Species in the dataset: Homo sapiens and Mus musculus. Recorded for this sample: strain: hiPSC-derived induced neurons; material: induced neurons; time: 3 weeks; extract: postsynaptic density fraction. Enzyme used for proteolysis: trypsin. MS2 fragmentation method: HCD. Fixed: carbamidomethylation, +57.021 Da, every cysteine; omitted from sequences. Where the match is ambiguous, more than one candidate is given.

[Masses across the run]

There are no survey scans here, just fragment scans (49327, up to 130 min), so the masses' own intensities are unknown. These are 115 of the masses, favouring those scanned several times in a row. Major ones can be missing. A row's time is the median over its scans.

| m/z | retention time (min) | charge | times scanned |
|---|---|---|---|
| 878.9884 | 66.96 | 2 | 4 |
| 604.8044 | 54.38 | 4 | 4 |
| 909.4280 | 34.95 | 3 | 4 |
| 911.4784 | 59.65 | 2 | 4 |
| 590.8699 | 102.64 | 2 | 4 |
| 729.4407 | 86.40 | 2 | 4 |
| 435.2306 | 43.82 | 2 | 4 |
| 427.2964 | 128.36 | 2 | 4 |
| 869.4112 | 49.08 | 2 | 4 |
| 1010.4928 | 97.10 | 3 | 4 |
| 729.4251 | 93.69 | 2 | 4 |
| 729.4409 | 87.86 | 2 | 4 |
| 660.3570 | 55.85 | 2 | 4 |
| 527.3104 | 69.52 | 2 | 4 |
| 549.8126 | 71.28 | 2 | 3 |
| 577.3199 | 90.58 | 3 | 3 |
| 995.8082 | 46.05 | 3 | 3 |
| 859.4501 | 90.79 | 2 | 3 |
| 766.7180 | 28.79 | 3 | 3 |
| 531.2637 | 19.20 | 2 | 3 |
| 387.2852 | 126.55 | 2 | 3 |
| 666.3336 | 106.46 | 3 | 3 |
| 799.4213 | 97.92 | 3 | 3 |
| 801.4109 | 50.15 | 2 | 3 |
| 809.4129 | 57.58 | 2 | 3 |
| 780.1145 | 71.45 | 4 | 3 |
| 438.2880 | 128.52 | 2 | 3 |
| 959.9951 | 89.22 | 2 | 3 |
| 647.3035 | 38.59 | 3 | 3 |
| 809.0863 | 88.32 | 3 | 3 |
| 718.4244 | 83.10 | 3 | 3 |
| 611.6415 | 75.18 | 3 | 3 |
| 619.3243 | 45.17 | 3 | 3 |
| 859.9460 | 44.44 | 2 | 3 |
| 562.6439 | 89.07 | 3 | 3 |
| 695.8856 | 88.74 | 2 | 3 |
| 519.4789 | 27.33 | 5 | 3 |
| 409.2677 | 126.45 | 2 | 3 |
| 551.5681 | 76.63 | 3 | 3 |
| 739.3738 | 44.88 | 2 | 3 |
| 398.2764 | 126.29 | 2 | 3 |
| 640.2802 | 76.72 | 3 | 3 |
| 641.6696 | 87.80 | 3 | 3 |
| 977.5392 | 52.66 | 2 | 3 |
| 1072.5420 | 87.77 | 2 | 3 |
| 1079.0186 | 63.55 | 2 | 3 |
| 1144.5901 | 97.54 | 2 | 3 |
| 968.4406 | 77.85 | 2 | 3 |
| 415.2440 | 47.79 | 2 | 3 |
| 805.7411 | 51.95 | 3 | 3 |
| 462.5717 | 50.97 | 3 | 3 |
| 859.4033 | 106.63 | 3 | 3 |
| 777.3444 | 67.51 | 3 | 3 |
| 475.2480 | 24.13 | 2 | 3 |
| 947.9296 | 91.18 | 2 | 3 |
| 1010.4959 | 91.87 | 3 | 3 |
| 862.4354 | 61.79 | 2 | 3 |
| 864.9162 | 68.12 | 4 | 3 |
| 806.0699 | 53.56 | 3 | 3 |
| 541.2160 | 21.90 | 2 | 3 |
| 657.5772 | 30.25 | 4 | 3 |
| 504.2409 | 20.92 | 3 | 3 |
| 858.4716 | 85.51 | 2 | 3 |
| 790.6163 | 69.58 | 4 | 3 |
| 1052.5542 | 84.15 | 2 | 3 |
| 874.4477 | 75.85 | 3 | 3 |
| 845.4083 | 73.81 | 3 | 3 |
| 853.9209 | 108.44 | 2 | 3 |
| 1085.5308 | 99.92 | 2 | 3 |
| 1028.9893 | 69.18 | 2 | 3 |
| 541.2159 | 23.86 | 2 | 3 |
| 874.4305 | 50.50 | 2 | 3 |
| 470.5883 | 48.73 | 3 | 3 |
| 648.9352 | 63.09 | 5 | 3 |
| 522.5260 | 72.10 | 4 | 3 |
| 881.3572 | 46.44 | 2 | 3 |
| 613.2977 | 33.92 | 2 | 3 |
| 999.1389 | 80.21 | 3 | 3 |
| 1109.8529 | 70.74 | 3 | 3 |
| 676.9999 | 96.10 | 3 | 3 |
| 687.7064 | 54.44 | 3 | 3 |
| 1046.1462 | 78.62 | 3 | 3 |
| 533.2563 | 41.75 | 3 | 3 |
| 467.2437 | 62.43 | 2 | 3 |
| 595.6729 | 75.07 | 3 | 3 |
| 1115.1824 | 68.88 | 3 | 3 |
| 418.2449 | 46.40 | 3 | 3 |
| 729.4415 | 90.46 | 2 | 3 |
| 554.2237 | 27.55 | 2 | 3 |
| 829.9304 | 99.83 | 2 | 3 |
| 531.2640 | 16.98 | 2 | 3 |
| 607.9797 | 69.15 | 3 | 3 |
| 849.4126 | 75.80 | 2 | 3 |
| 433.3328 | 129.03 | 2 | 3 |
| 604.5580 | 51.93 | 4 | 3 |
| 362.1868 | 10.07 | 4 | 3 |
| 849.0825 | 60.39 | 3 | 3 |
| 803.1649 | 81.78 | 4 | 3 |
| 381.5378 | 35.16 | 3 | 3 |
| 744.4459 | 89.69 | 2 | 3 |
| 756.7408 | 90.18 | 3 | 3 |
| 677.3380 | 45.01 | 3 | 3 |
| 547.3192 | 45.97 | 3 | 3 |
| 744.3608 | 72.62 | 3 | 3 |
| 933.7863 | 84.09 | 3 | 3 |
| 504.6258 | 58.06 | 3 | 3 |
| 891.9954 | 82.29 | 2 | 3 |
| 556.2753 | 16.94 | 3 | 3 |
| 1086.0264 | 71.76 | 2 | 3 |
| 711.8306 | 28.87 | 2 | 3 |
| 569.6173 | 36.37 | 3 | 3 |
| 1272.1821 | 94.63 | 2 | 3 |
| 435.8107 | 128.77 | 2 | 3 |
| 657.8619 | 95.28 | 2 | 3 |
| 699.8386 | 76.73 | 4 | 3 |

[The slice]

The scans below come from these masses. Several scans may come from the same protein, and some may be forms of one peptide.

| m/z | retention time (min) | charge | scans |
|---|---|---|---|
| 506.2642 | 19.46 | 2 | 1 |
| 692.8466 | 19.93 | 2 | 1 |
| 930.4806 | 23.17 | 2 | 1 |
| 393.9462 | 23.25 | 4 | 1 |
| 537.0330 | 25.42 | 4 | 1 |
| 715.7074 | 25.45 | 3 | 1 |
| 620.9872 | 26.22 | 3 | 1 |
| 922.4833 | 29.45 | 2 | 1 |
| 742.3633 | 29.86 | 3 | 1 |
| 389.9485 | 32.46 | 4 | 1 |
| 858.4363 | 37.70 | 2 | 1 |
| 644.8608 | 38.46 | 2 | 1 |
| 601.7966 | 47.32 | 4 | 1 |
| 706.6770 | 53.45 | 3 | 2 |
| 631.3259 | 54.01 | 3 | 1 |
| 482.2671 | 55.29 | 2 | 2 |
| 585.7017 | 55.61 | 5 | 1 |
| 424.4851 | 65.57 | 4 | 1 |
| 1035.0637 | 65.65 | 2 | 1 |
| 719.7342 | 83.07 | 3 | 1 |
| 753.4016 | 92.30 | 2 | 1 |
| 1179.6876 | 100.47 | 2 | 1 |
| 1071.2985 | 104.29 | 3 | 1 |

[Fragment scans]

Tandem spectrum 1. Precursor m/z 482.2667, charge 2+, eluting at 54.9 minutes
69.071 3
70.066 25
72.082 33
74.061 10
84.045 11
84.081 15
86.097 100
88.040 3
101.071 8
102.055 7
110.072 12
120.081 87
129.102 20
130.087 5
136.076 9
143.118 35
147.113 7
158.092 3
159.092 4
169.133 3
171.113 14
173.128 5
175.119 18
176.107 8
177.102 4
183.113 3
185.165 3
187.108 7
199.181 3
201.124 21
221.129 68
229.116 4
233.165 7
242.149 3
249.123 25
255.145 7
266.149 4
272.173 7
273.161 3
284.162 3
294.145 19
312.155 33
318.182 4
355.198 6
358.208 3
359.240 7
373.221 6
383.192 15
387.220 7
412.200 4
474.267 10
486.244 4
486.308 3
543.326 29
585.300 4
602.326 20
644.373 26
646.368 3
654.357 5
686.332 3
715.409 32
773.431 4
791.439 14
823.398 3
Labelled peaks: L/I immonium 86.097 | F immonium 120.081 | a2 221.129 | y6 715.409 | b2 249.123 | internal-DL-CO 201.124 | y5 602.326 | y1 175.119 | Q-NH3 immonium 84.045 | y4 474.267 | a1 74.061 | Q immonium 101.071 | y3 359.240 | y5-NH3 585.300 | internal-DL 229.116 | y1-NH3 158.092 | D immonium 88.040 | internal-LQ 242.149 | y6++ 358.208
Match: TFLQDLAR
Reliability: 98%
Protein: Etoposide-induced protein 2.4 homolog (EI24, O14681)
Further peaks fit a co-eluting peptide: GLFTGLTPR, charge 2, m/z 481.28; its peaks: b2 171.113 | y2 272.173 | b3 318.182 | y3 373.221 | y5 543.326 | y6 644.373 | y7 791.439

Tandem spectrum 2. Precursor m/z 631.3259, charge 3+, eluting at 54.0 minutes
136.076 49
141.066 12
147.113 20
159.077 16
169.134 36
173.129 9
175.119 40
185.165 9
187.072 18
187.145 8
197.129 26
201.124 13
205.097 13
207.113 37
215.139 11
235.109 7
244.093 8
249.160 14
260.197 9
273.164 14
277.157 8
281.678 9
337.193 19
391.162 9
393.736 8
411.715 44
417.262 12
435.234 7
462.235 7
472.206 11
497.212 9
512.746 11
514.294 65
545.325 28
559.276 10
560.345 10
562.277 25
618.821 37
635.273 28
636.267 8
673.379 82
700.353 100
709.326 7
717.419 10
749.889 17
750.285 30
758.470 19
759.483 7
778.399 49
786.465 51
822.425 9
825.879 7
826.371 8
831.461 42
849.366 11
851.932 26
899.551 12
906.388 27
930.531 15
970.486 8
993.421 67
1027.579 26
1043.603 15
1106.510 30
Labelled peaks: b5 673.379 | y8 993.421 | b6 786.465 | Y immonium 136.076 | y1 175.119 | y9 1106.510 | y4 635.273 | b4 545.325 | y7 906.388 | a6 758.470 | b5++ 337.193 | b9 1043.603 | b4++ 273.164 | b3 417.262 | b7 899.551 | y6 849.366 | y3 472.206 | y8++ 497.212 | b6++ 393.736
Match: RLFQQILSGVDYCHR
Reliability: 99%
Protein: 5'-AMP-activated protein kinase catalytic subunit alpha-1 (PRKAA1, Q13131)
Further peaks fit a co-eluting peptide: SFPVNSDVGVLK, charge 2, m/z 631.35; its peaks: y1 147.113 | b2 235.109 | y2 260.197 | y7 717.419 | y8 831.461 | y9 930.531 | y10 1027.579

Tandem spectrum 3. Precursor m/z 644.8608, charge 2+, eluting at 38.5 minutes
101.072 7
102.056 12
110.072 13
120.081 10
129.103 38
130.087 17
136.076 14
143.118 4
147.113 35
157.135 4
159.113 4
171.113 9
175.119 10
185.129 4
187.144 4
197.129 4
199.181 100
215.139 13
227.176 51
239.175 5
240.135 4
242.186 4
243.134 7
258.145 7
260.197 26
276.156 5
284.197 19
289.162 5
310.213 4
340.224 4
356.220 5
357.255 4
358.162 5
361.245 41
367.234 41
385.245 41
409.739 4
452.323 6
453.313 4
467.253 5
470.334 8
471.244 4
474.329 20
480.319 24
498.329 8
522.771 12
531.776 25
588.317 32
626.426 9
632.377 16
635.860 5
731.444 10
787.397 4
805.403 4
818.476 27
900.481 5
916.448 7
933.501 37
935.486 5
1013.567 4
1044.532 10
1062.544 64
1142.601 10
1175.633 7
Labelled peaks: a2 199.181 | y9 1062.544 | b2 227.176 | y1-H2O 129.103 | y8 933.501 | y1 147.113 | y10++ 588.317 | y7 818.476 | y9++ 531.776 | y1-NH3 130.087 | y5 632.377 | internal-LE-CO 215.139 | E immonium 102.056 | y9-H2O++ 522.771 | b10 1142.601 | y9-H2O 1044.532 | y6 731.444 | internal-LE 243.134 | y2-H2O 258.145 | y10 1175.633 | y2 276.156 | p-H2O++ 635.860 | b3 356.220 | b8 900.481 | y8++ 467.253 | internal-LED 358.162 | b4 471.244 | y7++ 409.739 | b9 1013.567
Match: LLEDSVSRLEK
Reliability: 99%
Protein: Paralemmin-1 (PALM, O75781)

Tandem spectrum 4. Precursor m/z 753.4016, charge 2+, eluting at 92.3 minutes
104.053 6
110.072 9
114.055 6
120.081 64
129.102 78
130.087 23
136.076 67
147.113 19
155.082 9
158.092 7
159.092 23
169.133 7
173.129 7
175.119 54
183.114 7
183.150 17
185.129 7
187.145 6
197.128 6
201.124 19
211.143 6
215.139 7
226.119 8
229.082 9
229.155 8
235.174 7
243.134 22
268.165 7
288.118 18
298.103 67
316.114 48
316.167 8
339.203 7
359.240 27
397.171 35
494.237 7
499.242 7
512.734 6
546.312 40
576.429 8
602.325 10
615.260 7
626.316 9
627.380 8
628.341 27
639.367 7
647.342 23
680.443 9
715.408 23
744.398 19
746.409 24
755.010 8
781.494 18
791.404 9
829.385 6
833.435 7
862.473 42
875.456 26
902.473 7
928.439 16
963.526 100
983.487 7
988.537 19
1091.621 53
Compared with scan 1, the neutral mass is about 542.27 Da heavier. Recurring here: scan 1's y1, y3, y5 and y6.
Labelled peaks: y8 963.526 | b3-H2O 298.103 | F immonium 120.081 | y1 175.119 | y9 1091.621 | b3 316.114 | y7 862.473 | y9++ 546.312 | b4-H2O 397.171 | y3 359.240 | y6 715.408 | p-H2O++ 744.398 | a3 288.118 | y5 602.325 | b2 229.082 | b6-H2O 626.316 | y1-NH3 158.092 | internal-LA 185.129 | y11++ 639.367 | b1 114.055
Match: [+42.0106]-ADSVKTFLQDLAR
Reliability: 99%
Protein: Etoposide-induced protein 2.4 homolog (EI24, O14681)

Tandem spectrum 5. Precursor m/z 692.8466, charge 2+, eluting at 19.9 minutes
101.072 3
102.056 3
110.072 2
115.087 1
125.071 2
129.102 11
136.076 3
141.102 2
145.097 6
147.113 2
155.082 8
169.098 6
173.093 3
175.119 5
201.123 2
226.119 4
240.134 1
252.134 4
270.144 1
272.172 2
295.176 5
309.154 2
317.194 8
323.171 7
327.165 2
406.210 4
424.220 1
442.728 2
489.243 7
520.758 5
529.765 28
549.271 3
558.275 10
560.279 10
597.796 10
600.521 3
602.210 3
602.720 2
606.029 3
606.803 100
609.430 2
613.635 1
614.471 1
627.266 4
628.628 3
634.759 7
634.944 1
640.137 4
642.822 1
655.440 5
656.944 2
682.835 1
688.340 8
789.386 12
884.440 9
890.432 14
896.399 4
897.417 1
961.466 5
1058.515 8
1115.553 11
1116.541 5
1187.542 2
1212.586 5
Labelled peaks: y13++ 606.803 | y11++ 529.765 | y9 890.432 | y8 789.386 | y12 1115.553 | y12++ 558.275 | y13-H2O++ 597.796 | y6 560.279 | y11 1058.515 | b2-H2O 155.082 | y7 688.340 | y3 317.194 | internal-APGP 323.171 | y5 489.243 | a2 145.097 | internal-AP 169.098 | y13 1212.586 | y11-H2O++ 520.758 | y1 175.119 | y10 961.466 | b5-H2O 406.210 | b3-H2O 252.134 | internal-APG 226.119 | Q immonium 101.072 | b2 173.093 | y12-H2O++ 549.271 | b4-H2O 309.154 | internal-AP-CO 141.102 | b4 327.165 | b5 424.220 | b3 270.144
Match: TAPGPATTQAGDAAR
Reliability: 99%
Protein: Synaptogyrin-3 (SYNGR3, O43761)

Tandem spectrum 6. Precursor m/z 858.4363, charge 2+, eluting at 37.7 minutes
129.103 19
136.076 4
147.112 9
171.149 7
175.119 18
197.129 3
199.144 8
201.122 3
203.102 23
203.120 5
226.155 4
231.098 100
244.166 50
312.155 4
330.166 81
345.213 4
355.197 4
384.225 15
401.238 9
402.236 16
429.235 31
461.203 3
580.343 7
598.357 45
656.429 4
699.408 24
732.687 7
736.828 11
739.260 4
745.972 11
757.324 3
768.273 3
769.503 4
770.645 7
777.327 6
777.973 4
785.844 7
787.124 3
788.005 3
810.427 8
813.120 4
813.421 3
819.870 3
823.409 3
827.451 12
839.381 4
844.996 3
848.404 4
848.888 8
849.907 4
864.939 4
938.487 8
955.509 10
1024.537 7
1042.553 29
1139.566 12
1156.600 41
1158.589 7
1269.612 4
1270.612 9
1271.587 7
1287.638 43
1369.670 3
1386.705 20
Labelled peaks: b2 231.098 | b3 330.166 | y2 244.166 | y6 598.357 | y12 1287.638 | y11 1156.600 | b4 429.235 | y10 1042.553 | y7 699.408 | a2 203.102 | y13 1386.705 | y1-H2O 129.103 | y4 402.236 | y4-H2O 384.225 | y11-NH3 1139.566 | y1 147.112 | a4 401.238 | y12-NH3 1270.612 | y9-NH3 938.487 | y8-NH3 810.427 | internal-VV 199.144 | internal-VV-CO 171.149 | y6-H2O 580.343 | y10-H2O 1024.537 | b3-H2O 312.155 | y2-H2O 226.155 | internal-TPVG 355.197 | y3 345.213 | y13-NH3 1369.670 | internal-PV 197.129
Match: TEVVMNSQQTPVGTPK
Reliability: 99%
Protein: Paralemmin-1 (PALM, O75781)

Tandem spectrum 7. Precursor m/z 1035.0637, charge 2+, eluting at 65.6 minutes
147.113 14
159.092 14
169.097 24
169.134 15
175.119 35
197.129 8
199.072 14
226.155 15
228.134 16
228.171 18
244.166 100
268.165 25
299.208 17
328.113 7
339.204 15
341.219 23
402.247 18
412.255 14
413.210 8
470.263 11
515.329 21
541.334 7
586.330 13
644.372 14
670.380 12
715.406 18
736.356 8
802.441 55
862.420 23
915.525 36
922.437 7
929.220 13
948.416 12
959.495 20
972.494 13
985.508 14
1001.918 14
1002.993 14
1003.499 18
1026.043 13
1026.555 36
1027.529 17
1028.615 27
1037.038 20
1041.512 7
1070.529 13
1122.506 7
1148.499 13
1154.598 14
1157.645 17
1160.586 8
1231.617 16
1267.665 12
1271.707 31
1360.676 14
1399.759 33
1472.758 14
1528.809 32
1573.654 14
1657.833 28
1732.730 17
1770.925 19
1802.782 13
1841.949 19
Labelled peaks: y8 802.441 | y9 915.525 | p-NH3++ 1026.555 | y1 175.119 | y13 1399.759 | y14 1528.809 | y12 1271.707 | y15 1657.833 | y10 1028.615 | internal-LGGL 341.219 | y5 515.329 | y16 1770.925 | y17 1841.949 | y4 402.247 | y7 715.406 | b2 228.171 | y11 1157.645 | b3 299.208 | internal-LGG 228.134 | y6 644.372 | b10 1154.598 | p-H2O++ 1026.043 | b6 670.380 | b11 1267.665 | internal-NELL 470.263 | b5 541.334 | b9 1041.512
Match: VKALEEQNELLSAELGGLR
Reliability: 99%
Protein: Nestin (NES, P48681)

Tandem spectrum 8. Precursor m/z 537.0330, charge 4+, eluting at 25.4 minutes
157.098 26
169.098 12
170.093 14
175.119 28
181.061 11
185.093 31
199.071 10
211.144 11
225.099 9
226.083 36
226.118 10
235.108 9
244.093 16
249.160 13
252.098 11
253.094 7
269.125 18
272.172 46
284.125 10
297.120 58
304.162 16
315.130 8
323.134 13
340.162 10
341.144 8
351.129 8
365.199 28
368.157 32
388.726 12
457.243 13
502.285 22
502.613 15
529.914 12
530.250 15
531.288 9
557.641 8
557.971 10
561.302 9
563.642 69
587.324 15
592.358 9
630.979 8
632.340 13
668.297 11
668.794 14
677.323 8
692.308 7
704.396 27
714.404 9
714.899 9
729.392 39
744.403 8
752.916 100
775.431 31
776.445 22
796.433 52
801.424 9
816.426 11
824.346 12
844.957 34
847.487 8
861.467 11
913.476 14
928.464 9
Labelled peaks: y14++ 752.916 | y16+++ 563.642 | b3-H2O 297.120 | y15++ 796.433 | y6 729.392 | b2-H2O 226.083 | y16++ 844.957 | b4-H2O 368.157 | internal-PS 185.093 | y6++ 365.199 | y1 175.119 | y13++ 704.396 | internal-PS-CO 157.098 | y14+++ 502.285 | y2 304.162 | b2 244.093 | y17+++ 587.324 | y8 913.476 | y8++ 457.243 | y5 632.340 | internal-AP 169.098 | y7 816.426 | y4 561.302 | internal-PVRAPA 592.358 | y15+++ 531.288 | y14-NH3++ 744.403 | b3 315.130
Match: ENAAAPSPVRAPAPSPAKEER
Reliability: 99%
Protein: Paralemmin-1 (PALM, O75781)

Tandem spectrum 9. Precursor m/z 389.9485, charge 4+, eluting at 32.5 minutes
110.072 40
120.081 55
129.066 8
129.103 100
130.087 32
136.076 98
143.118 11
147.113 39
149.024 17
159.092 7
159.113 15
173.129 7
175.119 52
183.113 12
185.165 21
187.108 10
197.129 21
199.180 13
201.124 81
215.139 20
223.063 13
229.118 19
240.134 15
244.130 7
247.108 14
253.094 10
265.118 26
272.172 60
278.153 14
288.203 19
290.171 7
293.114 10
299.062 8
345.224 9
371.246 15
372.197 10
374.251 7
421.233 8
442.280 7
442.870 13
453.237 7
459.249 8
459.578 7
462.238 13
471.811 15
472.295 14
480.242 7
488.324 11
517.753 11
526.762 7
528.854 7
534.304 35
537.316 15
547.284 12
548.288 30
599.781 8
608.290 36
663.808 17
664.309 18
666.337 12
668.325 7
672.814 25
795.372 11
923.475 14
Labelled peaks: y1-H2O 129.103 | Y immonium 136.076 | y1 147.113 | y9++ 608.290 | y1-NH3 130.087 | y10++ 672.814 | a2 185.165 | y10-NH3++ 664.309 | y10-H2O++ 663.808 | y2 278.153 | y7 923.475 | y7++ 462.238 | y5 666.337 | y6 795.372 | y8-H2O++ 517.753 | y9-NH3++ 599.781 | y7-H2O++ 453.237 | y8++ 526.762
Match: IVEYEKEMEKMK
Reliability: 99%
Protein: ATP synthase peripheral stalk subunit d, mitochondrial (ATP5PD, O75947)

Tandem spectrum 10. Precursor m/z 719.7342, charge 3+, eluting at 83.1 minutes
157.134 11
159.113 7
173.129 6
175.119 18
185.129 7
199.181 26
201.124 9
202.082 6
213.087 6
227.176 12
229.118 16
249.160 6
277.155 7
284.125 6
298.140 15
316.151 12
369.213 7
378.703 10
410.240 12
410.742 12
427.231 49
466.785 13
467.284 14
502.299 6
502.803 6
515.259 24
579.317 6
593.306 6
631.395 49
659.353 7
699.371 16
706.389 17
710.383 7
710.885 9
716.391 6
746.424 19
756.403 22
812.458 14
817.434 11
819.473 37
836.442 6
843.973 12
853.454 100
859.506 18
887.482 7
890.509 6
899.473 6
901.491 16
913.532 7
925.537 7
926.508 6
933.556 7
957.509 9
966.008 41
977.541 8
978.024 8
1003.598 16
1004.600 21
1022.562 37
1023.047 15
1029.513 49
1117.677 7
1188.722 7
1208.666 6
Against scan 3, the neutral mass is about 868.47 Da heavier. Recurring here: that scan's b2. Shifted by that mass, divided by the ion's charge: scan 3's y7++ to 843.973 (y14++ here), y8++ to 901.491 (y15++ here), y9++ to 966.008 (y16++ here).
Labelled peaks: y16++ 966.008 | a2 199.181 | y1 175.119 | y15++ 901.491 | y14++ 843.973 | b2 227.176 | y7 887.482
Match: LLEDSVSRLEKEIEVLER
Reliability: 90%
Protein: Paralemmin-1 (PALM, O75781)
Further peaks fit a co-eluting peptide: ALPPAQAGALLLALPPASPSAAR, charge 3, m/z 718.42; its peaks: b2 185.129 | y7 659.353 | b8 706.389 | y8 756.403 | y9 853.454 | b10 890.509 | b11 1003.598

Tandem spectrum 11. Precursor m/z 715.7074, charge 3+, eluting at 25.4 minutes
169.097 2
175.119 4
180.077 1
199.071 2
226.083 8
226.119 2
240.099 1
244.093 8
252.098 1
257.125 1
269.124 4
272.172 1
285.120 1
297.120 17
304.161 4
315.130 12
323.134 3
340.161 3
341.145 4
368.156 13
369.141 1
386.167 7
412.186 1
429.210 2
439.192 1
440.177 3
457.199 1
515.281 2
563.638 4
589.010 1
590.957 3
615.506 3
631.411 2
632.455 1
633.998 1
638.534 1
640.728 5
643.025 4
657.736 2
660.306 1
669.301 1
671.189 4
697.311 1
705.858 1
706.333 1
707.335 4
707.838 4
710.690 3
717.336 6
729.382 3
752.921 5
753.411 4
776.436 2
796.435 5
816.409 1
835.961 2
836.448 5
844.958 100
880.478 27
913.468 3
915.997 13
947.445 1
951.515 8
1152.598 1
Same neutral mass as scan 8, in a different charge state and at about the same time. Shared peaks include that scan's b3, y1, y2, y6, y8, y14++, y15++ and y16++.
Labelled peaks: y16++ 844.958 | y17++ 880.478 | b3-H2O 297.120 | y18++ 915.997 | b4-H2O 368.156 | b3 315.130 | b2 244.093 | y19++ 951.515 | b2-H2O 226.083 | b4 386.167 | y14++ 752.921 | y16-NH3++ 836.448 | y15++ 796.435 | y1 175.119 | y2 304.161 | y8 913.468 | y6 729.382 | b5-NH3 440.177 | y16-H2O++ 835.961 | a5 429.210 | internal-AP 169.097 | internal-NAA 257.125 | b5 457.199 | b5-H2O 439.192 | b4-NH3 369.141 | y11 1152.598
Match: ENAAAPSPVRAPAPSPAKEER
Reliability: 99%
Protein: Paralemmin-1 (PALM, O75781)

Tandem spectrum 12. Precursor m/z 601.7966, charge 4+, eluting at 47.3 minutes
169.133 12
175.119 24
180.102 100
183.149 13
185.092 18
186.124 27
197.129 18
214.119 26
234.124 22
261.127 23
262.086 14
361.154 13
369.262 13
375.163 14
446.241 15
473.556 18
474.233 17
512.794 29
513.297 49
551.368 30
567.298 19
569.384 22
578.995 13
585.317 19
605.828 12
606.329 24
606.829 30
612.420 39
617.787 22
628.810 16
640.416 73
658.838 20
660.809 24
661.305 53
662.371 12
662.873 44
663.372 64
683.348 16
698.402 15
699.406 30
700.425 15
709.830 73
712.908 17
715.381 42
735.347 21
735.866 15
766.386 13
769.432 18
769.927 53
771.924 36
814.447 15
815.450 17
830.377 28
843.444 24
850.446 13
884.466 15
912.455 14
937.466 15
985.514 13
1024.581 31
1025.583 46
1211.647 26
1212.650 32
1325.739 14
Labelled peaks: y13++ 709.830 | y12++ 661.305 | b5 isotope 699.406 | y1 175.119 | y11++ 617.787 | b4 585.317 | y13+++ 473.556 | b5 698.402 | b7 884.466 | b8 985.514
Match: ERWLLEGTPSSASEGDEDLRR via the M+1 peak
Reliability: 90%
Protein: Paralemmin-1 (PALM, O75781)

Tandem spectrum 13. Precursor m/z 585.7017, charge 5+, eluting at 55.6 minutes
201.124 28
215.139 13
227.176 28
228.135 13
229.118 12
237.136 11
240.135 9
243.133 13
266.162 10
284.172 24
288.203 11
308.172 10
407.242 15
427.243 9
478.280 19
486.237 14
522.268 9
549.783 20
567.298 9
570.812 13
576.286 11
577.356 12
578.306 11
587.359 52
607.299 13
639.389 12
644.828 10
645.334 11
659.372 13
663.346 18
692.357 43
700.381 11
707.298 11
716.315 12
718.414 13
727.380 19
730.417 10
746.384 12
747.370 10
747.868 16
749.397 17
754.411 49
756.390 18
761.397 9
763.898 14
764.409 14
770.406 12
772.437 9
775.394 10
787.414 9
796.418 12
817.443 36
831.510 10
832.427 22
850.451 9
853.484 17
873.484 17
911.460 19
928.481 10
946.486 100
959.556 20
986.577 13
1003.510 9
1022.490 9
Labelled peaks: y6 754.411 | y19+++ 692.357 | y2 284.172 | b9-H2O 832.427 | y13++ 727.380 | b5 478.280 | b8 749.397 | y7 853.484 | b4 407.242 | b6 577.356 | y5 639.389 | b19++ 928.481 | y2-H2O 266.162 | internal-VHA 308.172 | b9 850.451 | y7++ 427.243
Match: AVVHAVDGTAENGIHPLSSSEVDELIHK
Reliability: 90%
Protein: a variant or close relative of Paralemmin-1 (PALM, O75781)

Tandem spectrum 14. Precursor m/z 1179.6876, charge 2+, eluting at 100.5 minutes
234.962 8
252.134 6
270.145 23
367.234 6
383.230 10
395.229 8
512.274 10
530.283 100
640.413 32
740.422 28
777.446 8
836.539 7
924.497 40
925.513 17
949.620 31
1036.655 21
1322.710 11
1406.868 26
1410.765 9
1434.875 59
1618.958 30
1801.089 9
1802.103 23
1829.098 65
Labelled peaks: y5 530.283 | b18 1829.098 | b14 1434.875 | y9 924.497 | b6 640.413 | b9 949.620 | b16 1618.958 | y7 740.422 | internal-PAT 270.145 | b10 1036.655 | y13 1322.710 | internal-LPAT 383.230 | y5-H2O 512.274 | a18 1801.089 | internal-LPSP 395.229 | b8 836.539 | internal-PAT-H2O 252.134
Match: RLGSLLPVLSPTSLPSPLPATLE
Reliability: 90%
Protein: Nestin (NES, P48681)

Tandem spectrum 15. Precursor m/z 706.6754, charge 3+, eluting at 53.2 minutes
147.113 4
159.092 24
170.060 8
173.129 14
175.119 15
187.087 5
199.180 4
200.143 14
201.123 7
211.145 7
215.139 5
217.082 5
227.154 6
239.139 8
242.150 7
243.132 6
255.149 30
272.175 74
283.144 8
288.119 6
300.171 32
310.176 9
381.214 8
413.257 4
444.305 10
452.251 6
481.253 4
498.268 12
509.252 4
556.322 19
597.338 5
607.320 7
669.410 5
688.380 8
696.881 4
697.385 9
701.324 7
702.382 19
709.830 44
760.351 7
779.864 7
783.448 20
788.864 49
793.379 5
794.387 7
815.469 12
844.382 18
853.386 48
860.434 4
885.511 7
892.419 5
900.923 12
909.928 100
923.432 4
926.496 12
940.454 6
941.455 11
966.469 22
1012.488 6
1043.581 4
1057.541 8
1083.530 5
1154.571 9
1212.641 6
Labelled peaks: y17++ 909.928 | a2 272.175 | y15++ 788.864 | y16++ 853.386 | y13++ 709.830 | b2 300.171 | W immonium 159.092 | y18++ 966.469 | y16-H2O++ 844.382 | y1 175.119 | y17-H2O++ 900.923 | y3 444.305 | y5 688.380 | y14++ 760.351 | y15-H2O++ 779.864 | internal-LE 243.132 | internal-EGT 288.119 | internal-LE-CO 215.139 | internal-SE 217.082 | b3 413.257
Match: WLLEGTPSSASEGDEDLRR
Reliability: 99%
Protein: Paralemmin-1 (PALM, O75781)
Further peaks fit a co-eluting peptide: SLSDNINLPQGVR, charge 2, m/z 706.88; its peaks: b2 201.123 | y5 556.322 | y6 669.410 | y7 783.448 | y11 1212.641

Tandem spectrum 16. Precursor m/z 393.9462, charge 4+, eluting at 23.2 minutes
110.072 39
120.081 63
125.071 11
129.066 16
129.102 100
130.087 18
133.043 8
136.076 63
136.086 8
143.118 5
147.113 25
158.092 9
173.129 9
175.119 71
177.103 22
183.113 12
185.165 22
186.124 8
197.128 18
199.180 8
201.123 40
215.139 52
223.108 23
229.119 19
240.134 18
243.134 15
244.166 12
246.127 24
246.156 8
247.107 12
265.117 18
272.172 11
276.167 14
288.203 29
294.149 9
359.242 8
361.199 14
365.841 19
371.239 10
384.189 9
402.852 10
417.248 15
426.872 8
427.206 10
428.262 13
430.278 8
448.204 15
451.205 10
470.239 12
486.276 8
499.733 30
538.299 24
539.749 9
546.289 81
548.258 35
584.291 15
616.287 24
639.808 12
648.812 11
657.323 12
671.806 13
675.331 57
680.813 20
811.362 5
Against scan 9, this peptide measures about 15.99 Da heavier. The peaks in common include scan 9's y1. Moved by the same mass, divided by the ion's charge: that scan's y2 to 294.149, y6 to 811.362, y7++ to 470.239, y9++ to 616.287, y10++ to 680.813.
Labelled peaks: y1-H2O 129.102 | Y immonium 136.076 | y1 147.113 | y9++ 616.287 | a2 185.165 | y10++ 680.813 | y1-NH3 130.087 | y9-CH4SO++ 584.291 | y10-H2O++ 671.806 | y7++ 470.239 | y10-CH4SO++ 648.812 | b10+++ 427.206 | y2 294.149 | y6 811.362
Match: IVEYEKEMEKM[+15.9949]K
Reliability: 85%
Next best: IVEYEKEM[+15.9949]EKMK [15%]
Positional isomers that this scan does not fully resolve.
Protein: ATP synthase peripheral stalk subunit d, mitochondrial (ATP5PD, O75947)

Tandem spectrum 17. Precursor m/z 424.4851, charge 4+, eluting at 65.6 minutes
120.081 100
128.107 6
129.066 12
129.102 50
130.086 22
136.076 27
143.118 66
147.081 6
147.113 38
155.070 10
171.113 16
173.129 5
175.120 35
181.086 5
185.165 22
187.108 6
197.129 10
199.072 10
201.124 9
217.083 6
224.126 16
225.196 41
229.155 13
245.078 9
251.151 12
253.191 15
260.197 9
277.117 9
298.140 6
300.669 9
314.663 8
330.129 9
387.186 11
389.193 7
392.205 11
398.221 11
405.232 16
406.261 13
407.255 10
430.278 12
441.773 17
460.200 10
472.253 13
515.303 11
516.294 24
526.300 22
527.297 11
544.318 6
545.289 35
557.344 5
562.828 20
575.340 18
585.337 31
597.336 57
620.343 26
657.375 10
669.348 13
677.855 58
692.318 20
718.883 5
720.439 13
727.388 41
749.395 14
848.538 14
Labelled peaks: F immonium 120.081 | y11++ 677.855 | y1-H2O 129.102 | y12++ 727.388 | y1 147.113 | y10++ 620.343 | y1-NH3 130.086 | y9++ 562.828 | y7 848.538 | y6 720.439 | y11-NH3++ 669.348 | b2 129.066 | y2 260.197 | internal-VDD 330.129 | y12-NH3++ 718.883
Match: AGLVDDFEKKFNALK
Reliability: 99%
Protein: ATP synthase peripheral stalk subunit d, mitochondrial (ATP5PD, O75947)

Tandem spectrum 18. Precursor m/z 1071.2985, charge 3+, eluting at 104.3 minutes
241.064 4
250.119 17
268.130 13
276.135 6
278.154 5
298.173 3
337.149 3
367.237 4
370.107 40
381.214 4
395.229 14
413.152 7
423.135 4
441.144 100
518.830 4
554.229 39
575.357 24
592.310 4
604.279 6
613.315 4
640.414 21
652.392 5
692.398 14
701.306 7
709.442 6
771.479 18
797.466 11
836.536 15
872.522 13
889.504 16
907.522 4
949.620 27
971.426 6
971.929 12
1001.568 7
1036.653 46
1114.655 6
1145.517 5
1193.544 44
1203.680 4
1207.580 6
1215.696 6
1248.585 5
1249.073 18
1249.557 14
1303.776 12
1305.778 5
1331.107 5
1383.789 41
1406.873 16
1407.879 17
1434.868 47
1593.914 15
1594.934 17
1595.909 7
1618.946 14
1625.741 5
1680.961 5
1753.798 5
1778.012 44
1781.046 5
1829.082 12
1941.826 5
Relative to scan 14, the neutral mass is about 853.51 Da heavier. The peaks in common include scan 14's b6, b8, b9, b10, b14, b16 and b18. Shifted by that mass: that scan's y5 to 1383.789 (y13 here), y7 to 1593.914 (y15 here), y9 to 1778.012 (y17 here).
Labelled peaks: b14 1434.868 | b10 1036.653 | y17 1778.012 | y13 1383.789 | b9 949.620 | y5 575.357 | b6 640.414 | y7 771.479 | a14 isotope 1407.879 | a14 1406.873 | y17++ 889.504 | b8 836.536 | y15 1593.914 | internal-LPSP 395.229 | y13++ 692.398 | b16 1618.946 | y8 872.522 | b13-H2O 1303.776 | b18 1829.082 | y15++ 797.466 | y9 1001.568 | y11 1215.696 | y10 1114.655 | y16 1680.961 | b13-H2O++ 652.392 | internal-PATLET 613.315 | b10++ 518.830
Match: RLGSLLPVLSPTSLPSPLPATLETPVPAFLK
Reliability: 90%
Protein: Nestin (NES, P48681)

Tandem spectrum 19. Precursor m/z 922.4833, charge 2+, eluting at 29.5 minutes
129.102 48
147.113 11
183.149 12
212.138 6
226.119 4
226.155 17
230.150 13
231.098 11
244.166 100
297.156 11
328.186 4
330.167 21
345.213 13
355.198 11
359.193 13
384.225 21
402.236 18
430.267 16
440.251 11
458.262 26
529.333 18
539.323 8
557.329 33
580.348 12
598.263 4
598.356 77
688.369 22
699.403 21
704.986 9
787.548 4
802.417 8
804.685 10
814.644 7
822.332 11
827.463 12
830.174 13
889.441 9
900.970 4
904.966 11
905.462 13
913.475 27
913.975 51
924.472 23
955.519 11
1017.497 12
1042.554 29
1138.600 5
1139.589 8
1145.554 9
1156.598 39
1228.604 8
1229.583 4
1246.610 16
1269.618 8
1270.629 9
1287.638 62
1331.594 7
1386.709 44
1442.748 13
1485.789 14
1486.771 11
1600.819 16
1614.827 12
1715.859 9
Against scan 6, this peptide measures about 128.09 Da heavier. The peaks in common include that scan's y3, y4, y6, y7, y10, y11, y12 and y13. Moved by the same mass: scan 6's b2 to 359.193 (b3 here), b3 to 458.262 (b4 here), b4 to 557.329 (b5 here).
Labelled peaks: y2 244.166 | y6 598.356 | y12 1287.638 | p-NH3++ 913.975 | y1-H2O 129.102 | y13 1386.709 | y11 1156.598 | b5 557.329 | y10 1042.554 | p-H2O++ 913.475 | b4 458.262 | b6 688.369 | y7 699.403 | internal-TEV 330.167 | y4-H2O 384.225 | y4 402.236 | a5 529.333 | y2-H2O 226.155 | a4 430.267 | b11 1246.610 | b15 1600.819 | y14 1485.789 | b13 1442.748 | b2 230.150 | y3 345.213 | b3 359.193 | y8 827.463 | y15 1614.827 | y6-H2O 580.348 | b9 1017.497 | y1 147.113 | b4-H2O 440.251 | internal-TPVG 355.198 | internal-TE 231.098 | y9 955.519 | b10 1145.554 | b8 889.441 | y16 1715.859 | y12-H2O isotope 1270.629 | b7 802.417 | b5-H2O 539.323 | y12-H2O 1269.618 | b11-H2O 1228.604 | b2-H2O 212.138 | b11-NH3 1229.583 | y3-NH3 328.186
Match: KTEVVMNSQQTPVGTPK
Reliability: 99%
Protein: Paralemmin-1 (PALM, O75781)

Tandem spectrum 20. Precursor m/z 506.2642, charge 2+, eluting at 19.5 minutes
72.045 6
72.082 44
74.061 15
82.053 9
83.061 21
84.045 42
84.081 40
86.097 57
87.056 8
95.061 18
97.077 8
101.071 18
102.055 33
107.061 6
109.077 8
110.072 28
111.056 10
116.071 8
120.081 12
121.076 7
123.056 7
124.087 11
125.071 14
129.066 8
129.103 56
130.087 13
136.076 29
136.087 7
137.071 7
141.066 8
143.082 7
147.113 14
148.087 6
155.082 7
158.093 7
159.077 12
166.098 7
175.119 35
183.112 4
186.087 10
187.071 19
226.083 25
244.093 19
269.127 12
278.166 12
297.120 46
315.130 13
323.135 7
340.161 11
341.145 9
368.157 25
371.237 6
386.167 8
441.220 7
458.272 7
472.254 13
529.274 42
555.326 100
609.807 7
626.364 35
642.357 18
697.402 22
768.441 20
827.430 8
Compared with scan 11, the neutral mass is about 1133.59 Da lighter. The peaks in common include that scan's b2, b3, b4 and y1. Moved by the same mass, divided by the ion's charge: that scan's y16++ to 278.166 (y5++ here).
Labelled peaks: y5 555.326 | b3-H2O 297.120 | V immonium 72.082 | E-H2O immonium 84.045 | y6 626.364 | y1 175.119 | a1 102.055 | b2-H2O 226.083 | b4-H2O 368.157 | y7 697.402 | y8 768.441 | b2 244.093 | b3 315.130 | y5++ 278.166 | b4 386.167 | N immonium 87.056 | y1-NH3 158.093 | y4 458.272 | y3 371.237
Match: ENAAAPSPVR
Reliability: 99%
Protein: Paralemmin-1 (PALM, O75781)

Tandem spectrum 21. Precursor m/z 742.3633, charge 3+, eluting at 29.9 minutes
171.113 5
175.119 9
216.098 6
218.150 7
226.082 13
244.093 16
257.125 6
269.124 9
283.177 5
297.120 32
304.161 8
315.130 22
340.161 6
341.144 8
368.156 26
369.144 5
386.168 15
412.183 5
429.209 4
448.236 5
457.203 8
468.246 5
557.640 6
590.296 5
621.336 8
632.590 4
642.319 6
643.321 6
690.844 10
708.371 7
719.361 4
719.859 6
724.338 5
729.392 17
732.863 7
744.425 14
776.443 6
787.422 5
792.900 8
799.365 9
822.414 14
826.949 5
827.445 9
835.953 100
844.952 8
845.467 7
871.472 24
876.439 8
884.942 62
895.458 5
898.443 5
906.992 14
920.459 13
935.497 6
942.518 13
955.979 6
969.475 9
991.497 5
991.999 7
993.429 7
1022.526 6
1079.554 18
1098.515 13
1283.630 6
Compared with scan 8, the neutral mass is about 79.97 Da heavier. Recurring here: that scan's b2, b3, y1, y2 and y6. Shifted by that mass, divided by the ion's charge: scan 8's y14++ to 792.900, y16++ to 884.942.
Labelled peaks: y16-H3PO4++ 835.953 | y16++ 884.942 | b3-H2O 297.120 | b4-H2O 368.156 | y17-H3PO4++ 871.472 | b3 315.130 | y6 729.392 | b2 244.093 | b4 386.168 | y18-H3PO4++ 906.992 | y17++ 920.459 | b2-H2O 226.082 | y19-H3PO4++ 942.518 | y1 175.119 | b5 457.203 | y14++ 792.900 | y2 304.161 | y19++ isotope 991.999 | y18++ 955.979 | a2 216.098 | internal-NAA 257.125 | b4-NH3 369.144 | y19++ 991.497 | y15-H3PO4++ 787.422 | y8-H3PO4 895.458 | y8-H3PO4++ 448.236 | a5 429.209
Match: ENAAAPSPVRAPAPS[+79.9663]PAKEER
Reliability: 98%
Protein: Paralemmin-1 (PALM, O75781)

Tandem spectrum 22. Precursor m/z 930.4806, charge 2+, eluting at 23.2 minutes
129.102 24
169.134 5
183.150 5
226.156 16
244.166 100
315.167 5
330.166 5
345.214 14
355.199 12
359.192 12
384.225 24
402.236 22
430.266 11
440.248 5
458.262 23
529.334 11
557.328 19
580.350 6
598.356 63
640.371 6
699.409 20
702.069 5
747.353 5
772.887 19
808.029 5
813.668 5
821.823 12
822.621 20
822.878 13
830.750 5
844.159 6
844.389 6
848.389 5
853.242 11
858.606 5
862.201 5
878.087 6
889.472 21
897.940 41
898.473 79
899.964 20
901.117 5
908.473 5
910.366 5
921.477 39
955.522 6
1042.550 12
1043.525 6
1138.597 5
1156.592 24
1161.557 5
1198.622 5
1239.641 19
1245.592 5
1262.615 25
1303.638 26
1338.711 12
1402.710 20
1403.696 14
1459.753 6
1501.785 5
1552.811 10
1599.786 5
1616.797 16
Against scan 19, this peptide measures about 15.99 Da heavier. Recurring here: that scan's y2, y3, y4, y6, y7, y9, y10 and y11. Shifted by that mass: that scan's b10 to 1161.557, b11 to 1262.615, b15 to 1616.797, y12 to 1303.638, y13 to 1402.710.
Labelled peaks: y2 244.166 | y6 598.356 | p-H2O++ 921.477 | y12 1303.638 | b11 1262.615 | y1-H2O 129.102 | y4-H2O 384.225 | y11 1156.592 | b4 458.262 | y4 402.236 | y13 1402.710 | y7 699.409 | y12-CH4SO 1239.641 | b5 557.328 | y2-H2O 226.156 | b15 1616.797 | y3 345.214 | y10 1042.550 | internal-TPVG 355.199 | b3 359.192 | y13-CH4SO 1338.711 | a5 529.334 | a4 430.266 | y9 955.522 | y6-H2O 580.350 | b6-CH4SO 640.371 | b11-NH3 1245.592 | y14 1501.785 | b10 1161.557 | internal-TEV 330.166 | b15-NH3 1599.786 | b4-H2O 440.248 | y11-H2O 1138.597
Match: KTEVVM[+15.9949]NSQQTPVGTPK
Reliability: 99%
Protein: Paralemmin-1 (PALM, O75781)

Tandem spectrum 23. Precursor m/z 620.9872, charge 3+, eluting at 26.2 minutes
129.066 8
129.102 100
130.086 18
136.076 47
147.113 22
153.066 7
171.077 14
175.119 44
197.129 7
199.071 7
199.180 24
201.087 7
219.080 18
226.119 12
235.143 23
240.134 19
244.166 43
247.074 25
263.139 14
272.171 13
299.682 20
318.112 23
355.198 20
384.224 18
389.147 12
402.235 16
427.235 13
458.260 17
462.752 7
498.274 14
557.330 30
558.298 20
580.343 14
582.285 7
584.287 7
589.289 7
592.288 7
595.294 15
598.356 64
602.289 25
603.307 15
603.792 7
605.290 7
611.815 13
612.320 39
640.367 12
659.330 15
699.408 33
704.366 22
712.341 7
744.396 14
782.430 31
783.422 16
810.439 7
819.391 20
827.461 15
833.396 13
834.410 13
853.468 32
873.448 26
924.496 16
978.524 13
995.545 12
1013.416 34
Against scan 22, this peptide measures about 0.99 Da heavier. The peaks in common include scan 22's b4, b5, y2, y4, y6 and y7.
Labelled peaks: y1-H2O 129.102 | y6 598.356 | y2 244.166 | y7 699.408 | b5 557.330 | y1 147.113 | b6 704.366 | y6++ 299.682 | b7 819.391 | internal-TPVG 355.198 | y4-H2O 384.224 | y1-NH3 130.086 | b4 458.260 | y4 402.235 | y8 827.461 | y6-H2O 580.343 | b6-CH4SO 640.367 | y8-NH3 810.439
Match: KTEVVM[+15.9949]N[+0.9840]SQQTPVGTPK
Reliability: 95%
Protein: Paralemmin-1 (PALM, O75781)

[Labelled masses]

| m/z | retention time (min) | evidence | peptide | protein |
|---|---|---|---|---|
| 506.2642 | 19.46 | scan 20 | ENAAAPSPVR | PALM |
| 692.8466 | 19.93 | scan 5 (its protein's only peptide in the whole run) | TAPGPATTQAGDAAR | SYNGR3 (rests on one peptide) |
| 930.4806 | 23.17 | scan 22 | KTEVVM[+15.9949]NSQQTPVGTPK | PALM |
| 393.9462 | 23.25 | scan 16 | IVEYEKEMEKM[+15.9949]K (site uncertain) | ATP5PD |
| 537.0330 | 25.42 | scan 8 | ENAAAPSPVRAPAPSPAKEER | PALM |
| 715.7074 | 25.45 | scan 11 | ENAAAPSPVRAPAPSPAKEER | PALM |
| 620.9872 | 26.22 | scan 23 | KTEVVM[+15.9949]N[+0.9840]SQQTPVGTPK | PALM |
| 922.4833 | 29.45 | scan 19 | KTEVVMNSQQTPVGTPK | PALM |
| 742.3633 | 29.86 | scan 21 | ENAAAPSPVRAPAPS[+79.9663]PAKEER | PALM |
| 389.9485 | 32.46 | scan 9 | IVEYEKEMEKMK | ATP5PD |
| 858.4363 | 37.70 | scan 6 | TEVVMNSQQTPVGTPK | PALM |
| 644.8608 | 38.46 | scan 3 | LLEDSVSRLEK | PALM |
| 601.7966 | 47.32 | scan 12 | ERWLLEGTPSSASEGDEDLRR via the M+1 peak | PALM |
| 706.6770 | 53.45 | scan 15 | WLLEGTPSSASEGDEDLRR | PALM |
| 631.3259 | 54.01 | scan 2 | RLFQQILSGVDYCHR | PRKAA1 |
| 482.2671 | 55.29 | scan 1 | TFLQDLAR | EI24 |
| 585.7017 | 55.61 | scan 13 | AVVHAVDGTAENGIHPLSSSEVDELIHK | a variant or close relative of PALM |
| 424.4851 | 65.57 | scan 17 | AGLVDDFEKKFNALK | ATP5PD |
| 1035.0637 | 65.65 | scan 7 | VKALEEQNELLSAELGGLR | NES |
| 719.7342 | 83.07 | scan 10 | LLEDSVSRLEKEIEVLER | PALM |
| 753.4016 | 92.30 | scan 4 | [+42.0106]-ADSVKTFLQDLAR | EI24 |
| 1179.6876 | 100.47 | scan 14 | RLGSLLPVLSPTSLPSPLPATLE | NES |
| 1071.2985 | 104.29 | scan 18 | RLGSLLPVLSPTSLPSPLPATLETPVPAFLK | NES |

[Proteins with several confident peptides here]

- Scans 1 and 4: 2 peptides of Etoposide-induced protein 2.4 homolog (EI24, O14681). These scans cover residues 2-14 of its 340 residues.
- Scans 3, 6, 8, 10, 11, 12, 13, 15, 19, 20, 21, 22 and 23: 9 peptides of Paralemmin-1 (PALM, O75781) or of its close relatives.
- Scans 7, 14 and 18: 3 peptides of Nestin (NES, P48681). These scans cover residues 26-44 and 343-373 of its 1621 residues.
- Scans 9, 16 and 17: 2 peptides of ATP synthase peripheral stalk subunit d, mitochondrial (ATP5PD, O75947). These scans cover residues 64-78 and 112-123 of its 161 residues.